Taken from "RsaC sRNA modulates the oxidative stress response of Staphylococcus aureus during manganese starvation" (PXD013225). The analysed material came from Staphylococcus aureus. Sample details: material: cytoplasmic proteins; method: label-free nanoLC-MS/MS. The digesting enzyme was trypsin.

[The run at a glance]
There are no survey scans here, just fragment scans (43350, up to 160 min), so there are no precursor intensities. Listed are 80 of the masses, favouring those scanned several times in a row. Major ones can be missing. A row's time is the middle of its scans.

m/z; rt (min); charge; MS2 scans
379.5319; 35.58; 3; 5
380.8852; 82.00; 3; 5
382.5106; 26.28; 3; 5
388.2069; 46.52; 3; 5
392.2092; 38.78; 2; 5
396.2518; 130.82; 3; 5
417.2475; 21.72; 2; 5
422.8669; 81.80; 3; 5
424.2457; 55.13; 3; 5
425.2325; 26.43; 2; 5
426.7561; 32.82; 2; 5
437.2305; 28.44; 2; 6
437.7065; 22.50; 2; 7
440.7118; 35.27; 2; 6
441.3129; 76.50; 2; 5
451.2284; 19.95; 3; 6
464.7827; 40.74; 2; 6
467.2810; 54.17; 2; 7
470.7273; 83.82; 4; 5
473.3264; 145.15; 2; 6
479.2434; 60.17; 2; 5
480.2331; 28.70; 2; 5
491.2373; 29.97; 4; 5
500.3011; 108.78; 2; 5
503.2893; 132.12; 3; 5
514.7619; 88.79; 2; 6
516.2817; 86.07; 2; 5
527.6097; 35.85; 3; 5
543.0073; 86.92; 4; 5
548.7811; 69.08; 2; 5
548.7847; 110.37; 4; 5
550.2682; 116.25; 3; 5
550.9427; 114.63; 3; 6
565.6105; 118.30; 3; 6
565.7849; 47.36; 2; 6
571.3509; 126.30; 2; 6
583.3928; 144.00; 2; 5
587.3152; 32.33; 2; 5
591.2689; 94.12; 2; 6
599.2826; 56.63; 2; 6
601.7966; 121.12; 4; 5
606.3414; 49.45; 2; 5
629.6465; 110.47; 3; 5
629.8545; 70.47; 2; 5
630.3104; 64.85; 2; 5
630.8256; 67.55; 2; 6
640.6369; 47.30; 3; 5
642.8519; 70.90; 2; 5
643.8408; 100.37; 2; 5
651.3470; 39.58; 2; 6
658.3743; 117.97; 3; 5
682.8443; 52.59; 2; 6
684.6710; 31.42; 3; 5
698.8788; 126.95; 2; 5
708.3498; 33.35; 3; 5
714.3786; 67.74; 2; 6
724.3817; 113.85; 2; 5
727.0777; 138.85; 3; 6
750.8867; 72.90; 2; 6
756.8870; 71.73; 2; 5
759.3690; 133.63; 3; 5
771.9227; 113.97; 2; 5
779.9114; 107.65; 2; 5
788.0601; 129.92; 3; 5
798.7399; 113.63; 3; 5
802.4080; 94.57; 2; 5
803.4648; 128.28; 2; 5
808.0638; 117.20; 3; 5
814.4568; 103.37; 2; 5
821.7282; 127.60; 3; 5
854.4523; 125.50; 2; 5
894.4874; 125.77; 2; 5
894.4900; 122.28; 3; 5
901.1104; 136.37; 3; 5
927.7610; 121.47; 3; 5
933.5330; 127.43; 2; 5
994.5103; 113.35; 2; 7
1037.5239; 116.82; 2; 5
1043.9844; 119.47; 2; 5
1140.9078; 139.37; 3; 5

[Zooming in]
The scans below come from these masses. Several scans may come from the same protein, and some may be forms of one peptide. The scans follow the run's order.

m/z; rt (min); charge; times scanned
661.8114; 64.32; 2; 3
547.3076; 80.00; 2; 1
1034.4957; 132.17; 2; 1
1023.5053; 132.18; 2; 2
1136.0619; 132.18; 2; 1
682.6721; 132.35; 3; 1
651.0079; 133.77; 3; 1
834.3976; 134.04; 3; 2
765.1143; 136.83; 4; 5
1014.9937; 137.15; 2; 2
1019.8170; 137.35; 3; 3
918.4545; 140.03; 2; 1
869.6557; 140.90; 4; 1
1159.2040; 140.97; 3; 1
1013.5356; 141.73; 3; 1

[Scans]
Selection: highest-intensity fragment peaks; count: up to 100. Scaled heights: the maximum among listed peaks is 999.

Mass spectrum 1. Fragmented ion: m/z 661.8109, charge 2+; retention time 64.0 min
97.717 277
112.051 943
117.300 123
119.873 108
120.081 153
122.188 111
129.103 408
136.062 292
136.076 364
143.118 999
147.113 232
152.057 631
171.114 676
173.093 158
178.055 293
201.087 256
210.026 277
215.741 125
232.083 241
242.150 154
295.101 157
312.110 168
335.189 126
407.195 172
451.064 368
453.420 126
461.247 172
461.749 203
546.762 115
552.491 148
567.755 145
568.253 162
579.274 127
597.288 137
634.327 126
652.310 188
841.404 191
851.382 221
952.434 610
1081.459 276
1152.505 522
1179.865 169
Fragment annotation: 147.113 [y1+] | 407.195 [y3+] | 851.382 [y7+] | 952.434 [y8+] | 1081.459 [y9+] | 1152.505 [y10+] | 171.114 [b2+] | 242.150 [b3+] | 129.103 [y1-H2O+] | 567.755 [y10-H2O++] | 568.253 [y10-NH3++] | 143.118 [a2+]
Shortlist:
  AVAETSDELMEK (prob. 0.99)
Protein: Elongation factor G (fusA, P68790)

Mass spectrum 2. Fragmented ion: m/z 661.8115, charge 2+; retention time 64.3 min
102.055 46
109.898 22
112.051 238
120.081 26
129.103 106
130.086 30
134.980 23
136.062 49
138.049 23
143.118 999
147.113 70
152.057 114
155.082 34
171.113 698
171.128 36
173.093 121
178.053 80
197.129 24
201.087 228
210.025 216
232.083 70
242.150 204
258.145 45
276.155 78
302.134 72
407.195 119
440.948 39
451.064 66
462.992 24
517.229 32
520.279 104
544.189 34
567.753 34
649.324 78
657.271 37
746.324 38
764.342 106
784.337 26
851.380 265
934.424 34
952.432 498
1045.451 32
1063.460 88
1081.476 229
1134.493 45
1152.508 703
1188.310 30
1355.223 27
Same precursor as scan 1 and at about the same time. Recurring here: that scan's b2+, b3+, y1+, y3+, y7+, y8+, y9+ and y10+.
Fragment annotation: 147.113 [y1+] | 276.155 [y2+] | 407.195 [y3+] | 520.279 [y4+] | 649.324 [y5+] | 764.342 [y6+] | 851.380 [y7+] | 952.432 [y8+] | 1081.476 [y9+] | 1152.508 [y10+] | 171.113 [b2+] | 242.150 [b3+] | 129.103 [y1-H2O+] | 130.086 [y1-NH3+] | 258.145 [y2-H2O+] | 934.424 [y8-H2O+] | 1063.460 [y9-H2O+] | 1134.493 [y10-H2O+] | 567.753 [y10-H2O++] | 143.118 [a2+] | 173.093 [internal AE-CO] | 201.087 [internal AE] | 302.134 [internal AET] | 102.055 [imm(E)]
Shortlist:
  AVAETSDELMEK (prob. 0.99)
Protein: Elongation factor G (fusA, P68790)

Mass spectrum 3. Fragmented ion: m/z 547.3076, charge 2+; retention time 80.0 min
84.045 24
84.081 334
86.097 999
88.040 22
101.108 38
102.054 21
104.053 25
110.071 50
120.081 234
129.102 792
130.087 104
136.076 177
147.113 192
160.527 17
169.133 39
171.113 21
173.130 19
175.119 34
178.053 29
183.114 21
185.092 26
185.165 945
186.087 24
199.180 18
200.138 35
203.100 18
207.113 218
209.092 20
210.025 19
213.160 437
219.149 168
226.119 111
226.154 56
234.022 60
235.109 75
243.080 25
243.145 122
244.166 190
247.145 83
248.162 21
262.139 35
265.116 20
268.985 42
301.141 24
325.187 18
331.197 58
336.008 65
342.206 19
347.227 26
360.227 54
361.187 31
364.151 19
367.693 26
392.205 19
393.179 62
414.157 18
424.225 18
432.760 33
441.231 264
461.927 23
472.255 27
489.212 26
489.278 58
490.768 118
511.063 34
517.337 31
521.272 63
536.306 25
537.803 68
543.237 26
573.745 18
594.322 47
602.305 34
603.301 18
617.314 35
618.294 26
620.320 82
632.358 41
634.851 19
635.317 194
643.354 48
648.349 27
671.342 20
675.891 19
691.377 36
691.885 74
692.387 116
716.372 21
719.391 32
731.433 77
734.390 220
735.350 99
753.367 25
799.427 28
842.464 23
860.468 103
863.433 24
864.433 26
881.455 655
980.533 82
Fragment annotation: 147.113 [y1+] | 262.139 [y2+] | 393.179 [y3+] | 521.272 [y4+] | 635.317 [y5+] | 734.390 [y6+] | 367.693 [y6++] | 881.455 [y7+] | 441.231 [y7++] | 980.533 [y8+] | 490.768 [y8++] | 213.160 [b2+] | 360.227 [b3+] | 129.102 [y1-H2O+] | 130.087 [y1-NH3+] | 617.314 [y5-H2O+] | 618.294 [y5-NH3+] | 716.372 [y6-H2O+] | 863.433 [y7-H2O+] | 864.433 [y7-NH3+] | 185.165 [a2+] | 219.149 [internal VF-CO] | 243.145 [internal NK] | 247.145 [internal VF] | 361.187 [internal FVN] | 489.212 [internal NKMD] | 84.081 [imm(K-NH3)] | 86.097 [imm(L/I)] | 88.040 [imm(D)] | 101.108 [imm(K)] | 104.053 [imm(M)] | 120.081 [imm(F)]
Shortlist:
  IVFVNKMDK (prob. 0.99)
Protein: Elongation factor G (fusA, P68790)

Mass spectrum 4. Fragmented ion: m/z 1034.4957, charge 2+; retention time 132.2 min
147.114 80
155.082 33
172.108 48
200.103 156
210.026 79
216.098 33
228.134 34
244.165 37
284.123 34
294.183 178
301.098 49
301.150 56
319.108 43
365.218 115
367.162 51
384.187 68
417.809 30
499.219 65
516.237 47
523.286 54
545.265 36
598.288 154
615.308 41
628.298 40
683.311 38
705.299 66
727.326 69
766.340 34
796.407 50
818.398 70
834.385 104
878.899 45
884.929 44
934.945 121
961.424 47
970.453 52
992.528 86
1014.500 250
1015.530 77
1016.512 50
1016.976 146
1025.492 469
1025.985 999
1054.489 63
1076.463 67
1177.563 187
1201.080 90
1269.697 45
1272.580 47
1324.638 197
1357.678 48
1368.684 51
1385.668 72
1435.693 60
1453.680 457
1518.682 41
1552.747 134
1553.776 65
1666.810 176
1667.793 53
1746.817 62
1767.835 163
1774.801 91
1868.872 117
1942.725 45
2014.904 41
Fragment annotation: 147.114 [y1+] | 294.183 [y2+] | 365.218 [y3+] | 523.286 [y5+] | 683.311 [y6+] | 796.407 [y7+] | 992.528 [y9+] | 1453.680 [y12+] | 1552.747 [y13+] | 1666.810 [y14+] | 1767.835 [y15+] | 1868.872 [y16+] | 934.945 [y16++] | 970.453 [y17++] | 200.103 [b2+] | 301.150 [b3+] | 516.237 [b5+] | 615.308 [b6+] | 766.340 [b7+] | 1076.463 [b9+] | 1272.580 [b11+] | 1385.668 [b12+] | 1774.801 [b16+] | 1435.693 [y12-H2O+] | 284.123 [b3-NH3+] | 384.187 [b4-H2O+] | 499.219 [b5-NH3+] | 598.288 [b6-NH3+] | 172.108 [a2+] | 1357.678 [a12+] | 1746.817 [a16+] | 1025.492 [precursor-H2O++] | 1025.985 [precursor-NH3++] | 216.098 [internal TN] | 301.098 [internal C(+57.02)GT-H2O] | 319.108 [internal C(+57.02)GT]
Shortlist:
  QATTNVEFYPVLC(+57.02)GTAFK with a sodium ion in place of a proton (+21.982 Da) (unlocalised) (prob. 0.90)
Protein: Elongation factor G (fusA, P68790)

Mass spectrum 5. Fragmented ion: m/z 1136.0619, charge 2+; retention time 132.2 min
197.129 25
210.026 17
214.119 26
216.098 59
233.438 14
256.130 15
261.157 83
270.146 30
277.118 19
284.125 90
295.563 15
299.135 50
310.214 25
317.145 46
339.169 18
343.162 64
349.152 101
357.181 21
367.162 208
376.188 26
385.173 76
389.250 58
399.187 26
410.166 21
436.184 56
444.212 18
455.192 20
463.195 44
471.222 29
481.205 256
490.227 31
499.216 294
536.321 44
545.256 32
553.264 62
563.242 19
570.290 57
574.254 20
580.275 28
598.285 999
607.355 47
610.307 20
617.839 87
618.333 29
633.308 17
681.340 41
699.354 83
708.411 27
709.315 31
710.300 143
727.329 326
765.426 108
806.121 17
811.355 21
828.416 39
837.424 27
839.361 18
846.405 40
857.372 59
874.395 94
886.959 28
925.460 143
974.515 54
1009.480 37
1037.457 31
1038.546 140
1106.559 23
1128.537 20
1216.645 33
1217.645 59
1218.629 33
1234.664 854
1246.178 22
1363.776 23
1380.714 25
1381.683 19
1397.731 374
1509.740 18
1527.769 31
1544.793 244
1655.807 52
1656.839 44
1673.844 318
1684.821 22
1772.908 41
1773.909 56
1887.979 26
Fragment annotation: 261.157 [y2+] | 389.250 [y3+] | 536.321 [y4+] | 607.355 [y5+] | 708.411 [y6+] | 765.426 [y7+] | 925.460 [y8+] | 1038.546 [y9+] | 1234.664 [y11+] | 617.839 [y11++] | 1397.731 [y12+] | 1544.793 [y13+] | 1673.844 [y14+] | 837.424 [y14++] | 1772.908 [y15+] | 886.959 [y15++] | 284.125 [b3+] | 385.173 [b4+] | 499.216 [b5+] | 598.285 [b6+] | 727.329 [b7+] | 874.395 [b8+] | 1037.457 [b9+] | 1216.645 [y11-H2O+] | 1217.645 [y11-NH3+] | 1380.714 [y12-NH3+] | 1527.769 [y13-NH3+] | 828.416 [y14-H2O++] | 367.162 [b4-H2O+] | 481.205 [b5-H2O+] | 580.275 [b6-H2O+] | 709.315 [b7-H2O+] | 710.300 [b7-NH3+] | 857.372 [b8-NH3+] | 256.130 [a3+] | 471.222 [a5+] | 570.290 [a6+] | 846.405 [a8+] | 197.129 [internal PV] | 214.119 [internal NV] | 216.098 [internal TN] | 277.118 [internal EF] | 299.135 [internal TTN-H2O] | 310.214 [internal PVL] | 317.145 [internal TTN] | 343.162 [internal NVE] | 376.188 [internal VEF] | 444.212 [internal TNVE] | 1773.909 [y15+ M+1]
Shortlist:
  (-17.03)-QATTNVEFYPVLC(+57.02)GTAFKNK (prob. 0.99)
Protein: Elongation factor G (fusA, P68790)

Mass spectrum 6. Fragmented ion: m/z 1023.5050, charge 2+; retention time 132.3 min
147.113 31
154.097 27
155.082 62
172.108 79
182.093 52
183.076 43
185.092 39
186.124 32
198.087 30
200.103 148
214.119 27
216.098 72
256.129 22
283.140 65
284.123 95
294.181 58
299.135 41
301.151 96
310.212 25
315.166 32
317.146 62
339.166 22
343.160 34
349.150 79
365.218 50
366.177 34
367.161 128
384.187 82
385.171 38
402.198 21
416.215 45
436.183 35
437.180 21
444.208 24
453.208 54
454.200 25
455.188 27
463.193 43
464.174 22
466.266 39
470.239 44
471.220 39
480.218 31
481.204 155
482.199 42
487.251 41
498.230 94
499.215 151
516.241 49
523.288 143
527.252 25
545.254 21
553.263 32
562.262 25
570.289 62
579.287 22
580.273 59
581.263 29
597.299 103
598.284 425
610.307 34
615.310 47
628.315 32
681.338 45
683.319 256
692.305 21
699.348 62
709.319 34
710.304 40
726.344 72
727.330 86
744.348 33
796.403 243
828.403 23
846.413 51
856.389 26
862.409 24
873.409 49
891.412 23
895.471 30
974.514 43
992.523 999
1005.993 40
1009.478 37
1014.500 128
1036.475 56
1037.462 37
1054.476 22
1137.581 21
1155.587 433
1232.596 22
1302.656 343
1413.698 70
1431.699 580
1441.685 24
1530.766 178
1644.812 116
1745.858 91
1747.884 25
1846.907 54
Relative to scan 4, the neutral mass is about 21.98 Da lighter. Shared peaks include that scan's b6+, y1+, y2+, y3+, y5+, y6+, y7+ and y9+. Moved by the same mass: scan 4's b7+ to 744.348, b9+ to 1054.476, y12+ to 1431.699, y13+ to 1530.766, y14+ to 1644.812.
Fragment annotation: 147.113 [y1+] | 294.181 [y2+] | 365.218 [y3+] | 466.266 [y4+] | 523.288 [y5+] | 683.319 [y6+] | 796.403 [y7+] | 895.471 [y8+] | 992.523 [y9+] | 1155.587 [y10+] | 1302.656 [y11+] | 1431.699 [y12+] | 1530.766 [y13+] | 1644.812 [y14+] | 1745.858 [y15+] | 1846.907 [y16+] | 200.103 [b2+] | 301.151 [b3+] | 402.198 [b4+] | 516.241 [b5+] | 615.310 [b6+] | 744.348 [b7+] | 891.412 [b8+] | 1054.476 [b9+] | 974.514 [y9-H2O+] | 1137.581 [y10-H2O+] | 1413.698 [y12-H2O+] | 182.093 [b2-H2O+] | 183.076 [b2-NH3+] | 283.140 [b3-H2O+] | 284.123 [b3-NH3+] | 384.187 [b4-H2O+] | 385.171 [b4-NH3+] | 498.230 [b5-H2O+] | 499.215 [b5-NH3+] | 597.299 [b6-H2O+] | 598.284 [b6-NH3+] | 726.344 [b7-H2O+] | 727.330 [b7-NH3+] | 873.409 [b8-H2O+] | 1036.475 [b9-H2O+] | 1037.462 [b9-NH3+] | 1232.596 [b11-H2O+] | 172.108 [a2+] | 1014.500 [precursor-H2O++] | 186.124 [internal NV-CO] | 198.087 [internal TN-H2O] | 214.119 [internal NV] | 216.098 [internal TN] | 299.135 [internal TTN-H2O] | 310.212 [internal PVL] | 315.166 [internal TNV] | 317.146 [internal TTN] | 343.160 [internal NVE] | 416.215 [internal TTNV] | 444.208 [internal TNVE] | 628.315 [internal PVLC(+57.02)GT]
Shortlist:
  QATTNVEFYPVLC(+57.02)GTAFK (prob. 0.99)
Protein: Elongation factor G (fusA, P68790)

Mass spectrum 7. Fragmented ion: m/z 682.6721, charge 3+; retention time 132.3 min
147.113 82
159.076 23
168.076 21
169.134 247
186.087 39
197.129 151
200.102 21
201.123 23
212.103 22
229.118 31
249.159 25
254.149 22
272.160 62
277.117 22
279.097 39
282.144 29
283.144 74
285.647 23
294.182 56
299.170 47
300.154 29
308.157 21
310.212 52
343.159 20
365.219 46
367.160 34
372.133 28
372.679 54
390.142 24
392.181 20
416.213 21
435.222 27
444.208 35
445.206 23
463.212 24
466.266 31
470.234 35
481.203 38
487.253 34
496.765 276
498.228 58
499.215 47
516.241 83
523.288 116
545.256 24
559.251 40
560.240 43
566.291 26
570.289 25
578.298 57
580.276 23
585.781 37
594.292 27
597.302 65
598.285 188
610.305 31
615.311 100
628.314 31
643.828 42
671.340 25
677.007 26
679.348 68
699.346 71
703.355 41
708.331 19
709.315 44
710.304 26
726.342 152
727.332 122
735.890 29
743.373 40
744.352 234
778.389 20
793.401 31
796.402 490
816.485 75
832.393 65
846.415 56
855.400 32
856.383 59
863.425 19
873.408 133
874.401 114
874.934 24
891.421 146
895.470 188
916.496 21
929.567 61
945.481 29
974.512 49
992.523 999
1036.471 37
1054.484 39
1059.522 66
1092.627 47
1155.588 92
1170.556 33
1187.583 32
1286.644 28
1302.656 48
The same neutral mass as scan 6, in a different charge state and at about the same time. Shared peaks include that scan's y3+, y4+, y5+, y7+, y8+, y9+, y10+ and y11+.
Fragment annotation: 147.113 [y1+] | 294.182 [y2+] | 365.219 [y3+] | 466.266 [y4+] | 523.288 [y5+] | 796.402 [y7+] | 895.470 [y8+] | 992.523 [y9+] | 496.765 [y9++] | 1155.588 [y10+] | 578.298 [y10++] | 1302.656 [y11+] | 200.102 [b2+] | 516.241 [b5+] | 615.311 [b6+] | 744.352 [b7+] | 891.421 [b8+] | 1054.484 [b9+] | 778.389 [y7-H2O+] | 974.512 [y9-H2O+] | 498.228 [b5-H2O+] | 499.215 [b5-NH3+] | 597.302 [b6-H2O+] | 598.285 [b6-NH3+] | 726.342 [b7-H2O+] | 727.332 [b7-NH3+] | 873.408 [b8-H2O+] | 874.401 [b8-NH3+] | 1036.471 [b9-H2O+] | 863.425 [a8+] | 159.076 [internal GT] | 169.134 [internal PV-CO] | 197.129 [internal PV] | 201.123 [internal VE-CO] | 229.118 [internal VE] | 277.117 [internal EF] | 310.212 [internal PVL] | 343.159 [internal NVE] | 390.142 [internal C(+57.02)GTA] | 416.213 [internal TTNV] | 444.208 [internal TNVE] | 628.314 [internal PVLC(+57.02)GT]
Shortlist:
  QATTNVEFYPVLC(+57.02)GTAFK (prob. 0.99)
Protein: Elongation factor G (fusA, P68790)
Looks chimeric with: QGIYDIAVQNIEHANYAK/3 at m/z 683.01, with 186.087 [b2+] | 299.170 [b3+] | 566.291 [y5+] | 703.355 [y6+] | 832.393 [y7+] | 945.481 [y8+] | 1059.522 [y9+] | 1187.583 [y10+] | 1286.644 [y11+]

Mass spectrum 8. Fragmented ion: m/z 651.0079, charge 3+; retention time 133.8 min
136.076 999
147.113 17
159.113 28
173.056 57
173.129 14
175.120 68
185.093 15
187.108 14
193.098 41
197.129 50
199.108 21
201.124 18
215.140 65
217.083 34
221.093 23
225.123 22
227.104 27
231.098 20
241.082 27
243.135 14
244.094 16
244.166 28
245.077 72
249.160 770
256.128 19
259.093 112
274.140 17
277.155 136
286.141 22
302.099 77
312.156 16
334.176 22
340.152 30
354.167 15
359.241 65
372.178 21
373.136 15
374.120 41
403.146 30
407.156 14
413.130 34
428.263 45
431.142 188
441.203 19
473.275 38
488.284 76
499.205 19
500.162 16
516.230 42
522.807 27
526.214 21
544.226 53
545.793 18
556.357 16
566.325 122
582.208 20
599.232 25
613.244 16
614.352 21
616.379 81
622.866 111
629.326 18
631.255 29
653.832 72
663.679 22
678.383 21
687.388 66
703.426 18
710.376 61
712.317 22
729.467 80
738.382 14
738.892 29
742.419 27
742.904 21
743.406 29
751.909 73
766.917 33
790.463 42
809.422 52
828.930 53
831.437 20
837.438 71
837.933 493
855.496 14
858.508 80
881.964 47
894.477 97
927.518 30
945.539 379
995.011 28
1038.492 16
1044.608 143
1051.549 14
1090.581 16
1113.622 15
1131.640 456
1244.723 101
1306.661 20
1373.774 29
Fragment annotation: 175.120 [y1+] | 359.241 [y3+] | 488.284 [y4+] | 616.379 [y5+] | 729.467 [y6+] | 858.508 [y7+] | 945.539 [y8+] | 473.275 [y8++] | 1044.608 [y9+] | 522.807 [y9++] | 1131.640 [y10+] | 566.325 [y10++] | 1244.723 [y11+] | 622.866 [y11++] | 1373.774 [y12+] | 687.388 [y12++] | 751.909 [y13++] | 809.422 [y14++] | 837.933 [y15++] | 894.477 [y16++] | 277.155 [b2+] | 334.176 [b3+] | 1113.622 [y10-H2O+] | 614.352 [y11-NH3++] | 678.383 [y12-H2O++] | 742.904 [y13-H2O++] | 828.930 [y15-H2O++] | 249.160 [a2+] | 159.113 [internal SV-CO] | 173.056 [internal GD] | 173.129 [internal IS-CO] | 187.108 [internal SV] | 201.124 [internal IS] | 217.083 [internal SE] | 231.098 [internal EE-CO] | 241.082 [internal EE-H2O] | 245.077 [internal DE] | 256.128 [internal SVS-H2O] | 259.093 [internal EE] | 274.140 [internal SVS] | 286.141 [internal LGD] | 302.099 [internal GDE] | 354.167 [internal EEI-H2O] | 372.178 [internal EEI] | 374.120 [internal DEE] | 431.142 [internal GDEE] | 136.076 [imm(Y)] | 743.406 [y13-H2O++ M+1]
Shortlist:
  YLGDEEISVSELKEAIR (prob. 0.99)
Protein: Elongation factor G (fusA, P68790)
Looks chimeric with: EIDEQPETELLSEYHSFKPVGR/4 at m/z 651.57, with 243.135 [b2+] | 428.263 [y4+] | 556.357 [y5+] | 703.426 [y6+] | 712.317 [b6+] | 790.463 [y7+] | 927.518 [y8+] | 1090.581 [y9+] | 1306.661 [y11+]

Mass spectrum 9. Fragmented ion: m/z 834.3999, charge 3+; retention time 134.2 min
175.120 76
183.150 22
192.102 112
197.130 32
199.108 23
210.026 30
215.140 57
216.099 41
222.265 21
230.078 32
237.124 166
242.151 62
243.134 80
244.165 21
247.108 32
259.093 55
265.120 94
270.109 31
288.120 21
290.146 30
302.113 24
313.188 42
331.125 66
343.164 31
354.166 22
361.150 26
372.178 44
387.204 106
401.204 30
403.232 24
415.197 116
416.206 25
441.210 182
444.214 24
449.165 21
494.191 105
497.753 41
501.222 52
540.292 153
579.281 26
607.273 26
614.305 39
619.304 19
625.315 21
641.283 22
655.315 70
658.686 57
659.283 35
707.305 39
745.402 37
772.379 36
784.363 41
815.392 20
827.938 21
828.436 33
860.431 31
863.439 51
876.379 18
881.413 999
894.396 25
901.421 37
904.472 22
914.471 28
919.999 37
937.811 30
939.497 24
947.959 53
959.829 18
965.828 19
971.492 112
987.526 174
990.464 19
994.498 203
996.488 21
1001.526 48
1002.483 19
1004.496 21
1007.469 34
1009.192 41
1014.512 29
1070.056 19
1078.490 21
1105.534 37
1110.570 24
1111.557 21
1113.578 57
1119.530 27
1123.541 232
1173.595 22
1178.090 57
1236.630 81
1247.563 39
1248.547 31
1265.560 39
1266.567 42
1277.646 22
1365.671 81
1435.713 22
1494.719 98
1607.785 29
Fragment annotation: 175.120 [y1+] | 290.146 [y2+] | 403.232 [y3+] | 540.292 [y4+] | 655.315 [y5+] | 784.363 [y6+] | 881.413 [y7+] | 441.210 [y7++] | 994.498 [y8+] | 497.753 [y8++] | 1123.541 [y9+] | 1236.630 [y10+] | 1365.671 [y11+] | 1494.719 [y12+] | 1607.785 [y13+] | 947.959 [y16++] | 1004.496 [y17++] | 265.120 [b2+] | 494.191 [b4+] | 607.273 [b5+] | 894.396 [b8+] | 1007.469 [b9+] | 1265.560 [b11+] | 1105.534 [y9-H2O+] | 247.108 [b2-H2O+] | 361.150 [b3-H2O+] | 876.379 [b8-H2O+] | 237.124 [a2+] | 579.281 [a5+] | 215.140 [internal EI-CO] | 216.099 [internal TN] | 230.078 [internal ND] | 243.134 [internal EI] | 259.093 [internal EE] | 270.109 [internal GTE-H2O] | 288.120 [internal GTE] | 331.125 [internal TND] | 343.164 [internal NDL] | 354.166 [internal EIE-H2O] | 372.178 [internal EIE] | 401.204 [internal LGTE] | 444.214 [internal TNDL] | 501.222 [internal EIEE] | 707.305 [internal PEDHLD] | 1266.567 [b11+ M+1]
Shortlist:
  YTNDLGTEIEEIEIPEDHLDR (prob. 0.90)
Protein: Elongation factor G (fusA, P68790)

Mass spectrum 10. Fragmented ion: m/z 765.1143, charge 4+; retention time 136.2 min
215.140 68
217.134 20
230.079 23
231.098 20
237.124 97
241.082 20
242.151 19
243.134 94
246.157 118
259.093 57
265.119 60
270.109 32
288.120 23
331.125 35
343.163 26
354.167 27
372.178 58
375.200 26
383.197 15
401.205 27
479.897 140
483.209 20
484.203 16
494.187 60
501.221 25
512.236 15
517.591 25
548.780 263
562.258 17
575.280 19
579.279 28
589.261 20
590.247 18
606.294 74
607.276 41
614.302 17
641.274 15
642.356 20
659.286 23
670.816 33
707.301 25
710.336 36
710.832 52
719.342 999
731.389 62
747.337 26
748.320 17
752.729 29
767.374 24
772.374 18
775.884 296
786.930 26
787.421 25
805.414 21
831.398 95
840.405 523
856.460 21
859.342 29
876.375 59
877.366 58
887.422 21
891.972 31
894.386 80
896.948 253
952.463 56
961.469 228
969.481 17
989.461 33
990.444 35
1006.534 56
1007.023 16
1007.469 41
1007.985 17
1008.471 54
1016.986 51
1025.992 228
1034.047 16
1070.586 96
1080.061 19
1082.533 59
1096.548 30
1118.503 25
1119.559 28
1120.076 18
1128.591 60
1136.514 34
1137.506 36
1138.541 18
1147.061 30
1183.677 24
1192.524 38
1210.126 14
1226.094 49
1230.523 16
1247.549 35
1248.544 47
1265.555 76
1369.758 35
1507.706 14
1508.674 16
Against scan 9, this peptide measures about 556.25 Da heavier. Recurring here: scan 9's b2+, b4+, b5+, b8+, b9+ and b11+. Moved by the same mass, divided by the ion's charge: scan 9's y4+ to 1096.548 (y9+ here), y7++ to 719.342 (y12++ here), y8++ to 775.884 (y13++ here), y16++ to 1226.094 (y21++ here).
Fragment annotation: 246.157 [y2+] | 375.200 [y3+] | 575.280 [y5+] | 1096.548 [y9+] | 548.780 [y9++] | 606.294 [y10++] | 670.816 [y11++] | 719.342 [y12++] | 479.897 [y12+++] | 775.884 [y13++] | 517.591 [y13+++] | 840.405 [y14++] | 896.948 [y15++] | 961.469 [y16++] | 1025.992 [y17++] | 1082.533 [y18++] | 1147.061 [y19++] | 1226.094 [y21++] | 265.119 [b2+] | 494.187 [b4+] | 607.276 [b5+] | 894.386 [b8+] | 1007.469 [b9+] | 1136.514 [b10+] | 1265.555 [b11+] | 710.336 [y12-H2O++] | 710.832 [y12-NH3++] | 767.374 [y13-NH3++] | 831.398 [y14-H2O++] | 952.463 [y16-H2O++] | 1016.986 [y17-H2O++] | 1138.541 [y19-NH3++] | 589.261 [b5-H2O+] | 590.247 [b5-NH3+] | 747.337 [b7-H2O+] | 748.320 [b7-NH3+] | 876.375 [b8-H2O+] | 877.366 [b8-NH3+] | 989.461 [b9-H2O+] | 990.444 [b9-NH3+] | 1118.503 [b10-H2O+] | 1247.549 [b11-H2O+] | 237.124 [a2+] | 579.279 [a5+] | 215.140 [internal EI-CO] | 230.079 [internal ND] | 231.098 [internal TE] | 241.082 [internal EE-H2O] | 243.134 [internal EI] | 259.093 [internal EE] | 270.109 [internal GTE-H2O] | 288.120 [internal GTE] | 331.125 [internal TND] | 343.163 [internal NDL] | 354.167 [internal EIE-H2O] | 372.178 [internal EIE] | 401.205 [internal LGTE] | 501.221 [internal EIEE] | 707.301 [internal PEDHLD] | 1248.544 [b11-H2O+ M+1]
Shortlist:
  YTNDLGTEIEEIEIPEDHLDRAEEAR (prob. 0.99)
Protein: Elongation factor G (fusA, P68790)

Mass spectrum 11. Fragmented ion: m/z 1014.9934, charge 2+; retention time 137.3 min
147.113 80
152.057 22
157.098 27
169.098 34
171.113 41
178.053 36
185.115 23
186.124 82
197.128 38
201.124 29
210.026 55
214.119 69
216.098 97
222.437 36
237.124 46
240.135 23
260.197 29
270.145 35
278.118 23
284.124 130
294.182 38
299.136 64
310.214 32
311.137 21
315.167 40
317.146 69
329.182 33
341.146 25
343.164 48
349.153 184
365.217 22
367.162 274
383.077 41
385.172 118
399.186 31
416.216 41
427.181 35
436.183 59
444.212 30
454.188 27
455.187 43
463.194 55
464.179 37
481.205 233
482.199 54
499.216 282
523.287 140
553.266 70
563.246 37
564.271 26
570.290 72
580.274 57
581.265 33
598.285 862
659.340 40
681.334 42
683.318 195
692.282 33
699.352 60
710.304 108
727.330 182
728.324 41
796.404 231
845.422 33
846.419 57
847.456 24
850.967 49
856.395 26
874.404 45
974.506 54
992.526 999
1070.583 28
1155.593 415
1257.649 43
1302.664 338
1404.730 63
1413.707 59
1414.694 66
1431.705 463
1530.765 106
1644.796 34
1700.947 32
Against scan 7, the neutral mass is about 17.02 Da lighter. The peaks in common include that scan's y1+, y2+, y3+, y5+, y7+, y9+, y10+ and y11+. Moved by the same mass: scan 7's b5+ to 499.216, b6+ to 598.285, b7+ to 727.330, b8+ to 874.404.
Fragment annotation: 147.113 [y1+] | 294.182 [y2+] | 365.217 [y3+] | 523.287 [y5+] | 683.318 [y6+] | 796.404 [y7+] | 992.526 [y9+] | 1155.593 [y10+] | 1302.664 [y11+] | 1431.705 [y12+] | 1530.765 [y13+] | 1644.796 [y14+] | 284.124 [b3+] | 385.172 [b4+] | 499.216 [b5+] | 598.285 [b6+] | 727.330 [b7+] | 874.404 [b8+] | 974.506 [y9-H2O+] | 1413.707 [y12-H2O+] | 1414.694 [y12-NH3+] | 367.162 [b4-H2O+] | 481.205 [b5-H2O+] | 580.274 [b6-H2O+] | 581.265 [b6-NH3+] | 710.304 [b7-NH3+] | 856.395 [b8-H2O+] | 570.290 [a6+] | 186.124 [internal NV-CO] | 197.128 [internal PV] | 214.119 [internal NV] | 216.098 [internal TN] | 299.136 [internal TTN-H2O] | 310.214 [internal PVL] | 311.137 [internal FY] | 315.167 [internal TNV] | 317.146 [internal TTN] | 343.164 [internal NVE] | 416.216 [internal TTNV] | 444.212 [internal TNVE]
Shortlist:
  (-17.03)-QATTNVEFYPVLC(+57.02)GTAFK (prob. 0.99)
Protein: Elongation factor G (fusA, P68790)

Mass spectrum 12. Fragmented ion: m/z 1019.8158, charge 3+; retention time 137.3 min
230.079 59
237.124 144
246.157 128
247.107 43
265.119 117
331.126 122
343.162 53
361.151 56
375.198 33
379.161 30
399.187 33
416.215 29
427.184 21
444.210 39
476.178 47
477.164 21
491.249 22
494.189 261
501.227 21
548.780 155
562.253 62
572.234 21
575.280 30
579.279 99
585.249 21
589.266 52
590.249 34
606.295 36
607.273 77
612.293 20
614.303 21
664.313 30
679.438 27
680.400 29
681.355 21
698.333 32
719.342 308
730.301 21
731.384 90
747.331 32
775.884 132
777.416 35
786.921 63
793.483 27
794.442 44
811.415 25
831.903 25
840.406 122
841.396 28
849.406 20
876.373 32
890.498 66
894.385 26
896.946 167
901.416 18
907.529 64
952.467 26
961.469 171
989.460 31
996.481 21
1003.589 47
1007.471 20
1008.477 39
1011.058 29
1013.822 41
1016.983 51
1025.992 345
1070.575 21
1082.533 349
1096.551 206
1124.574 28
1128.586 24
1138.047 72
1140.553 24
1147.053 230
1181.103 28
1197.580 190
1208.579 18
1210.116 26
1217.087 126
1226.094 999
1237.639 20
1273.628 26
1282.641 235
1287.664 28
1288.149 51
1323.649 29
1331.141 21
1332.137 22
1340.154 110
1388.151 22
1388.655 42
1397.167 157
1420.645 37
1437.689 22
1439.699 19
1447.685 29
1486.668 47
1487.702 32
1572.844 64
Same neutral mass as scan 10, in a different charge state. The peaks in common include that scan's y13++, y14++, y15++, y16++, y17++, y18++, y19++ and y21++.
Fragment annotation: 246.157 [y2+] | 375.198 [y3+] | 575.280 [y5+] | 731.384 [y6+] | 1096.551 [y9+] | 548.780 [y9++] | 606.295 [y10++] | 719.342 [y12++] | 775.884 [y13++] | 840.406 [y14++] | 896.946 [y15++] | 961.469 [y16++] | 1025.992 [y17++] | 1082.533 [y18++] | 1147.053 [y19++] | 1197.580 [y20++] | 1226.094 [y21++] | 1282.641 [y22++] | 1340.154 [y23++] | 1397.167 [y24++] | 1447.685 [y25++] | 265.119 [b2+] | 379.161 [b3+] | 494.189 [b4+] | 607.273 [b5+] | 894.385 [b8+] | 1007.471 [b9+] | 1420.645 [y12-NH3+] | 952.467 [y16-H2O++] | 1016.983 [y17-H2O++] | 1138.047 [y19-H2O++] | 1217.087 [y21-H2O++] | 1273.628 [y22-H2O++] | 1331.141 [y23-H2O++] | 1388.151 [y24-H2O++] | 1388.655 [y24-NH3++] | 247.107 [b2-H2O+] | 361.151 [b3-H2O+] | 476.178 [b4-H2O+] | 477.164 [b4-NH3+] | 589.266 [b5-H2O+] | 590.249 [b5-NH3+] | 747.331 [b7-H2O+] | 876.373 [b8-H2O+] | 989.460 [b9-H2O+] | 237.124 [a2+] | 579.279 [a5+] | 1013.822 [precursor-H2O+++] | 230.079 [internal ND] | 331.126 [internal TND] | 343.162 [internal NDL] | 444.210 [internal TNDL]
Shortlist:
  YTNDLGTEIEEIEIPEDHLDRAEEAR (prob. 0.99)
Protein: Elongation factor G (fusA, P68790)

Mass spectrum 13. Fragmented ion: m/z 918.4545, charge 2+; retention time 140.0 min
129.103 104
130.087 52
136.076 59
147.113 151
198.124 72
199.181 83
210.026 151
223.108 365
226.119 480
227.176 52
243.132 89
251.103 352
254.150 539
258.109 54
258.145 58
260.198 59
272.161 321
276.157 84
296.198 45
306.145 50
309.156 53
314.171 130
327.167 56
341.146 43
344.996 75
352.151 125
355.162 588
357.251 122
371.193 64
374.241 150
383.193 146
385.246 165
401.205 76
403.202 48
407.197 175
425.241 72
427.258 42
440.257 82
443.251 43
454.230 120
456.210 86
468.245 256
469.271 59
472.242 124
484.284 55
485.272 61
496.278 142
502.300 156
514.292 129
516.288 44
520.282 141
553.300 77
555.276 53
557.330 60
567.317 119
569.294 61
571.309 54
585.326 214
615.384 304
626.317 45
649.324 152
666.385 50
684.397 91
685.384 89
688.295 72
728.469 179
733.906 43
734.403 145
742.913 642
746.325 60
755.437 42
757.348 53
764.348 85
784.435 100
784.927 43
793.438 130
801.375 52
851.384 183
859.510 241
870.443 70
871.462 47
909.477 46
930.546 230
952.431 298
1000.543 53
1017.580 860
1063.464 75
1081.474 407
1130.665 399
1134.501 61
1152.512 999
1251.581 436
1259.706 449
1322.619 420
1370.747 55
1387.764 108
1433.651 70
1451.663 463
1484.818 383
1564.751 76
Compared with scan 2, the neutral mass is about 513.29 Da heavier. Shared peaks include that scan's y3+, y4+, y5+, y6+, y7+, y8+, y9+ and y10+. Moved by the same mass: that scan's b2+ to 684.397 (b7+ here), b3+ to 755.437 (b8+ here).
Fragment annotation: 147.113 [y1+] | 276.157 [y2+] | 407.197 [y3+] | 520.282 [y4+] | 649.324 [y5+] | 764.348 [y6+] | 851.384 [y7+] | 952.431 [y8+] | 1081.474 [y9+] | 1152.512 [y10+] | 1251.581 [y11+] | 1322.619 [y12+] | 1451.663 [y13+] | 1564.751 [y14+] | 272.161 [b3+] | 385.246 [b4+] | 514.292 [b5+] | 585.326 [b6+] | 684.397 [b7+] | 755.437 [b8+] | 129.103 [y1-H2O+] | 130.087 [y1-NH3+] | 258.145 [y2-H2O+] | 1063.464 [y9-H2O+] | 1134.501 [y10-H2O+] | 1433.651 [y13-H2O+] | 254.150 [b3-H2O+] | 496.278 [b5-H2O+] | 567.317 [b6-H2O+] | 666.385 [b7-H2O+] | 357.251 [a4+] | 557.330 [a6+] | 314.171 [internal IEA] | 371.193 [internal EAVA] | 401.205 [internal VAET] | 427.258 [internal LIEA] | 443.251 [internal SLIE]
Shortlist:
  ASLIEAVAETSDELMEK (prob. 0.99)
Protein: Elongation factor G (fusA, P68790)
Looks chimeric with: SYTPQEISAMILQNLK/2 at m/z 918.49, with 251.103 [b2+] | 260.198 [y2+] | 352.151 [b3+] | 374.241 [y3+] | 502.300 [y4+] | 615.384 [y5+] | 728.469 [y6+] | 859.510 [y7+] | 930.546 [y8+] | 1017.580 [y9+] | 1130.665 [y10+] | 1259.706 [y11+] | 1387.764 [y12+] | 1484.818 [y13+]

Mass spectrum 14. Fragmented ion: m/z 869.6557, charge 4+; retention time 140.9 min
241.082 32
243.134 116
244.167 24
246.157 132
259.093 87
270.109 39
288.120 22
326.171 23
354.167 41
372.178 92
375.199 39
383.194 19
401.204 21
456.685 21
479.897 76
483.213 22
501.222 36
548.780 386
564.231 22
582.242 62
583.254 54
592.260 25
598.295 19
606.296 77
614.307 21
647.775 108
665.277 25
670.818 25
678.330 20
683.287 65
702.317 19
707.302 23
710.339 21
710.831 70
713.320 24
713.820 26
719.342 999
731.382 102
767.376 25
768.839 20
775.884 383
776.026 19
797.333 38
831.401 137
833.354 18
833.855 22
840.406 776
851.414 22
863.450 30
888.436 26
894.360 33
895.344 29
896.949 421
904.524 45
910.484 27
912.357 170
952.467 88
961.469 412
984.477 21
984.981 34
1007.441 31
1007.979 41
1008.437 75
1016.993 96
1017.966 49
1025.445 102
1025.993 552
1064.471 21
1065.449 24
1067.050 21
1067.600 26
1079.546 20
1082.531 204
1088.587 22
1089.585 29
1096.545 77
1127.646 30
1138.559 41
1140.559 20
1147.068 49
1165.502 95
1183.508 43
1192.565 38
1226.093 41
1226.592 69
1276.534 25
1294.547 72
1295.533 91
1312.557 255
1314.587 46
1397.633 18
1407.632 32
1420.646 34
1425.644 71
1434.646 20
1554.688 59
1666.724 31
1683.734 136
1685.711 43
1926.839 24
Compared with scan 10, the neutral mass is about 418.17 Da heavier. The peaks in common include that scan's y13++, y14++, y15++, y16++, y17++, y18++, y19++ and y21++. Shifted by that mass: that scan's b2+ to 683.287 (b5+ here), b4+ to 912.357 (b7+ here), b5+ to 1025.445 (b8+ here), b8+ to 1312.557 (b11+ here), b9+ to 1425.644 (b12+ here).
Fragment annotation: 246.157 [y2+] | 375.199 [y3+] | 731.382 [y6+] | 1096.545 [y9+] | 548.780 [y9++] | 606.296 [y10++] | 670.818 [y11++] | 719.342 [y12++] | 479.897 [y12+++] | 775.884 [y13++] | 840.406 [y14++] | 896.949 [y15++] | 598.295 [y15+++] | 961.469 [y16++] | 1025.993 [y17++] | 1082.531 [y18++] | 1147.068 [y19++] | 1226.093 [y21++] | 582.242 [b4+] | 683.287 [b5+] | 797.333 [b6+] | 912.357 [b7+] | 456.685 [b7++] | 1025.445 [b8+] | 1183.508 [b10+] | 592.260 [b10++] | 1312.557 [b11+] | 1425.644 [b12+] | 713.320 [b12++] | 1554.688 [b13+] | 1683.734 [b14+] | 1420.646 [y12-NH3+] | 710.339 [y12-H2O++] | 710.831 [y12-NH3++] | 767.376 [y13-NH3++] | 831.401 [y14-H2O++] | 888.436 [y15-NH3++] | 952.467 [y16-H2O++] | 1016.993 [y17-H2O++] | 564.231 [b4-H2O+] | 665.277 [b5-H2O+] | 1007.441 [b8-H2O+] | 1065.449 [b9-NH3+] | 1165.502 [b10-H2O+] | 583.254 [b10-H2O++] | 1294.547 [b11-H2O+] | 1295.533 [b11-NH3+] | 647.775 [b11-H2O++] | 1407.632 [b12-H2O+] | 768.839 [b13-H2O++] | 833.354 [b14-H2O++] | 833.855 [b14-NH3++] | 241.082 [internal EE-H2O] | 243.134 [internal EI] | 259.093 [internal EE] | 270.109 [internal GTE-H2O] | 288.120 [internal GTE] | 354.167 [internal EIE-H2O] | 372.178 [internal EIE] | 401.204 [internal LGTE] | 501.222 [internal EIEE] | 707.302 [internal PEDHLD] | 713.820 [b12++ M+1] | 1226.592 [y21++ M+1]
Shortlist:
  C(+39.99)FKYTNDLGTEIEEIEIPEDHLDRAEEAR (prob. 0.70)
Protein: Elongation factor G (fusA, P68790), if the peptide is right

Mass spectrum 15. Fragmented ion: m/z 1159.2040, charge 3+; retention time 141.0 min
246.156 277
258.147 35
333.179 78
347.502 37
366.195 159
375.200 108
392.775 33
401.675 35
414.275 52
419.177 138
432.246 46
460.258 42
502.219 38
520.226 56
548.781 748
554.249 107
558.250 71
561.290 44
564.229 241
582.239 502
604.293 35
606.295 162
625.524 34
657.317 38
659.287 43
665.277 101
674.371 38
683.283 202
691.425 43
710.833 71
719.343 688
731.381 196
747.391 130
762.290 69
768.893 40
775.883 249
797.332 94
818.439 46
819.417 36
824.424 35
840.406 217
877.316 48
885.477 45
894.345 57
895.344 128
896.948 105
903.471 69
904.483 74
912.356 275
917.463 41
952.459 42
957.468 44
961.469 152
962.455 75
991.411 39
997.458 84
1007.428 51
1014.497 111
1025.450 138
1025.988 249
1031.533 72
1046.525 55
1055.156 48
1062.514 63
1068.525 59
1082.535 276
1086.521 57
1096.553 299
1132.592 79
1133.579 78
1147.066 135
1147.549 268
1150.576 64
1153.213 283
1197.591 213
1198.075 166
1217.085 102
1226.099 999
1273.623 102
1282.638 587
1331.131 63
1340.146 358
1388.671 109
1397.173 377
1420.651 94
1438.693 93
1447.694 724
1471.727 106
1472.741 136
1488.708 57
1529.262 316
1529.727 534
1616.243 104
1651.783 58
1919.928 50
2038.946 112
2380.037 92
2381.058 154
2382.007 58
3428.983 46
Relative to scan 10, the neutral mass is about 418.16 Da heavier. Shared peaks include that scan's y13++, y14++, y15++, y16++, y17++, y18++, y19++ and y21++. Shifted by that mass: scan 10's b2+ to 683.283 (b5+ here), b4+ to 912.356 (b7+ here), b5+ to 1025.450 (b8+ here).
Fragment annotation: 246.156 [y2+] | 375.200 [y3+] | 731.381 [y6+] | 366.195 [y6++] | 1096.553 [y9+] | 548.781 [y9++] | 606.295 [y10++] | 719.343 [y12++] | 775.883 [y13++] | 840.406 [y14++] | 896.948 [y15++] | 961.469 [y16++] | 1025.988 [y17++] | 1082.535 [y18++] | 1147.066 [y19++] | 1197.591 [y20++] | 1226.099 [y21++] | 1282.638 [y22++] | 1340.146 [y23++] | 1397.173 [y24++] | 1447.694 [y25++] | 1062.514 [y27+++] | 419.177 [b3+] | 582.239 [b4+] | 683.283 [b5+] | 797.332 [b6+] | 912.356 [b7+] | 1025.450 [b8+] | 2038.946 [b17+] | 558.250 [y5-NH3+] | 1420.651 [y12-NH3+] | 710.833 [y12-NH3++] | 952.459 [y16-H2O++] | 1217.085 [y21-H2O++] | 1273.623 [y22-H2O++] | 1331.131 [y23-H2O++] | 1438.693 [y25-H2O++] | 564.229 [b4-H2O+] | 665.277 [b5-H2O+] | 894.345 [b7-H2O+] | 1007.428 [b8-H2O+] | 554.249 [a4+] | 1153.213 [precursor-H2O+++]
Shortlist:
  C(+39.99)FKYTNDLGTEIEEIEIPEDHLDRAEEAR (prob. 0.70)
Protein: Elongation factor G (fusA, P68790), if the peptide is right

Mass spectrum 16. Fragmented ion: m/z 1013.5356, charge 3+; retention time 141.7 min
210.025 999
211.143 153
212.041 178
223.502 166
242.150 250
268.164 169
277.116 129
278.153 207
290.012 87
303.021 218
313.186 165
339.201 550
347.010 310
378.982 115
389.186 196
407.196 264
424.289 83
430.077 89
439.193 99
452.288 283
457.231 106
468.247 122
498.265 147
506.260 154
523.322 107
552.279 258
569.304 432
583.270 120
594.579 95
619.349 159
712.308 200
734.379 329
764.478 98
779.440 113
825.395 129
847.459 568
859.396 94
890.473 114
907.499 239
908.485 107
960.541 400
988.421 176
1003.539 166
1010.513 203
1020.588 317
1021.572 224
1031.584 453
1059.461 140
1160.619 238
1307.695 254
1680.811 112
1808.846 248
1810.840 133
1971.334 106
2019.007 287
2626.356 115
Fragment annotation: 278.153 [y2+] | 407.196 [y3+] | 506.260 [y4+] | 619.349 [y5+] | 734.379 [y6+] | 847.459 [y7+] | 960.541 [y8+] | 1031.584 [y9+] | 1160.619 [y10+] | 1307.695 [y11+] | 1680.811 [y14+] | 1808.846 [y16+] | 2019.007 [y18+] | 242.150 [b2+] | 313.186 [b3+] | 498.265 [b5+] | 569.304 [b6+] | 779.440 [b8+] | 907.499 [b9+] | 1020.588 [b10+] | 389.186 [y3-H2O+] | 552.279 [b6-NH3+] | 890.473 [b9-NH3+] | 211.143 [internal PI] | 268.164 [internal PIG] | 277.116 [internal EF] | 339.201 [internal PIQ] | 452.288 [internal PIQL] | 457.231 [internal DLVE] | 468.247 [internal PIGAE] | 583.270 [internal PIGAED]
Shortlist:
  LQANAAPIQLPIGAEDEFEAIIDLVEMK (prob. 0.99)
Protein: Elongation factor G (fusA, P68790)

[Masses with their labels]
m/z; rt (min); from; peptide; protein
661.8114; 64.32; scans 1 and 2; AVAETSDELMEK; fusA
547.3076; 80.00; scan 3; IVFVNKMDK; fusA
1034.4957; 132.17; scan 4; QATTNVEFYPVLC(+57.02)GTAFK with a sodium ion in place of a proton (+21.982 Da) (unlocalised); fusA
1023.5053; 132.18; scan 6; QATTNVEFYPVLC(+57.02)GTAFK; fusA
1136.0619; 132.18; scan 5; (-17.03)-QATTNVEFYPVLC(+57.02)GTAFKNK; fusA
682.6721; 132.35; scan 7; QATTNVEFYPVLC(+57.02)GTAFK; fusA
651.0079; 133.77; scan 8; YLGDEEISVSELKEAIR; fusA
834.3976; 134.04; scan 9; YTNDLGTEIEEIEIPEDHLDR; fusA
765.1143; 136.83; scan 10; YTNDLGTEIEEIEIPEDHLDRAEEAR; fusA
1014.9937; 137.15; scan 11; (-17.03)-QATTNVEFYPVLC(+57.02)GTAFK; fusA
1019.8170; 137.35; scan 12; YTNDLGTEIEEIEIPEDHLDRAEEAR; fusA
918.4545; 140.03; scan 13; ASLIEAVAETSDELMEK; fusA
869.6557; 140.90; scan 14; C(+39.99)FKYTNDLGTEIEEIEIPEDHLDRAEEAR (uncertain); fusA, if the peptide is right
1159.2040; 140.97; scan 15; C(+39.99)FKYTNDLGTEIEEIEIPEDHLDRAEEAR (uncertain); fusA, if the peptide is right
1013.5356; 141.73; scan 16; LQANAAPIQLPIGAEDEFEAIIDLVEMK; fusA

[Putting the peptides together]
- Scans 1, 2, 3, 4, 5, 6, 7, 8, 9, 10, 11, 12, 13 and 16: 9 peptides of Elongation factor G (fusA, P68790). These scans cover residues 131-139, 155-182 and 186-265 of its 693 residues. Scans 14 and 15 may belong here too.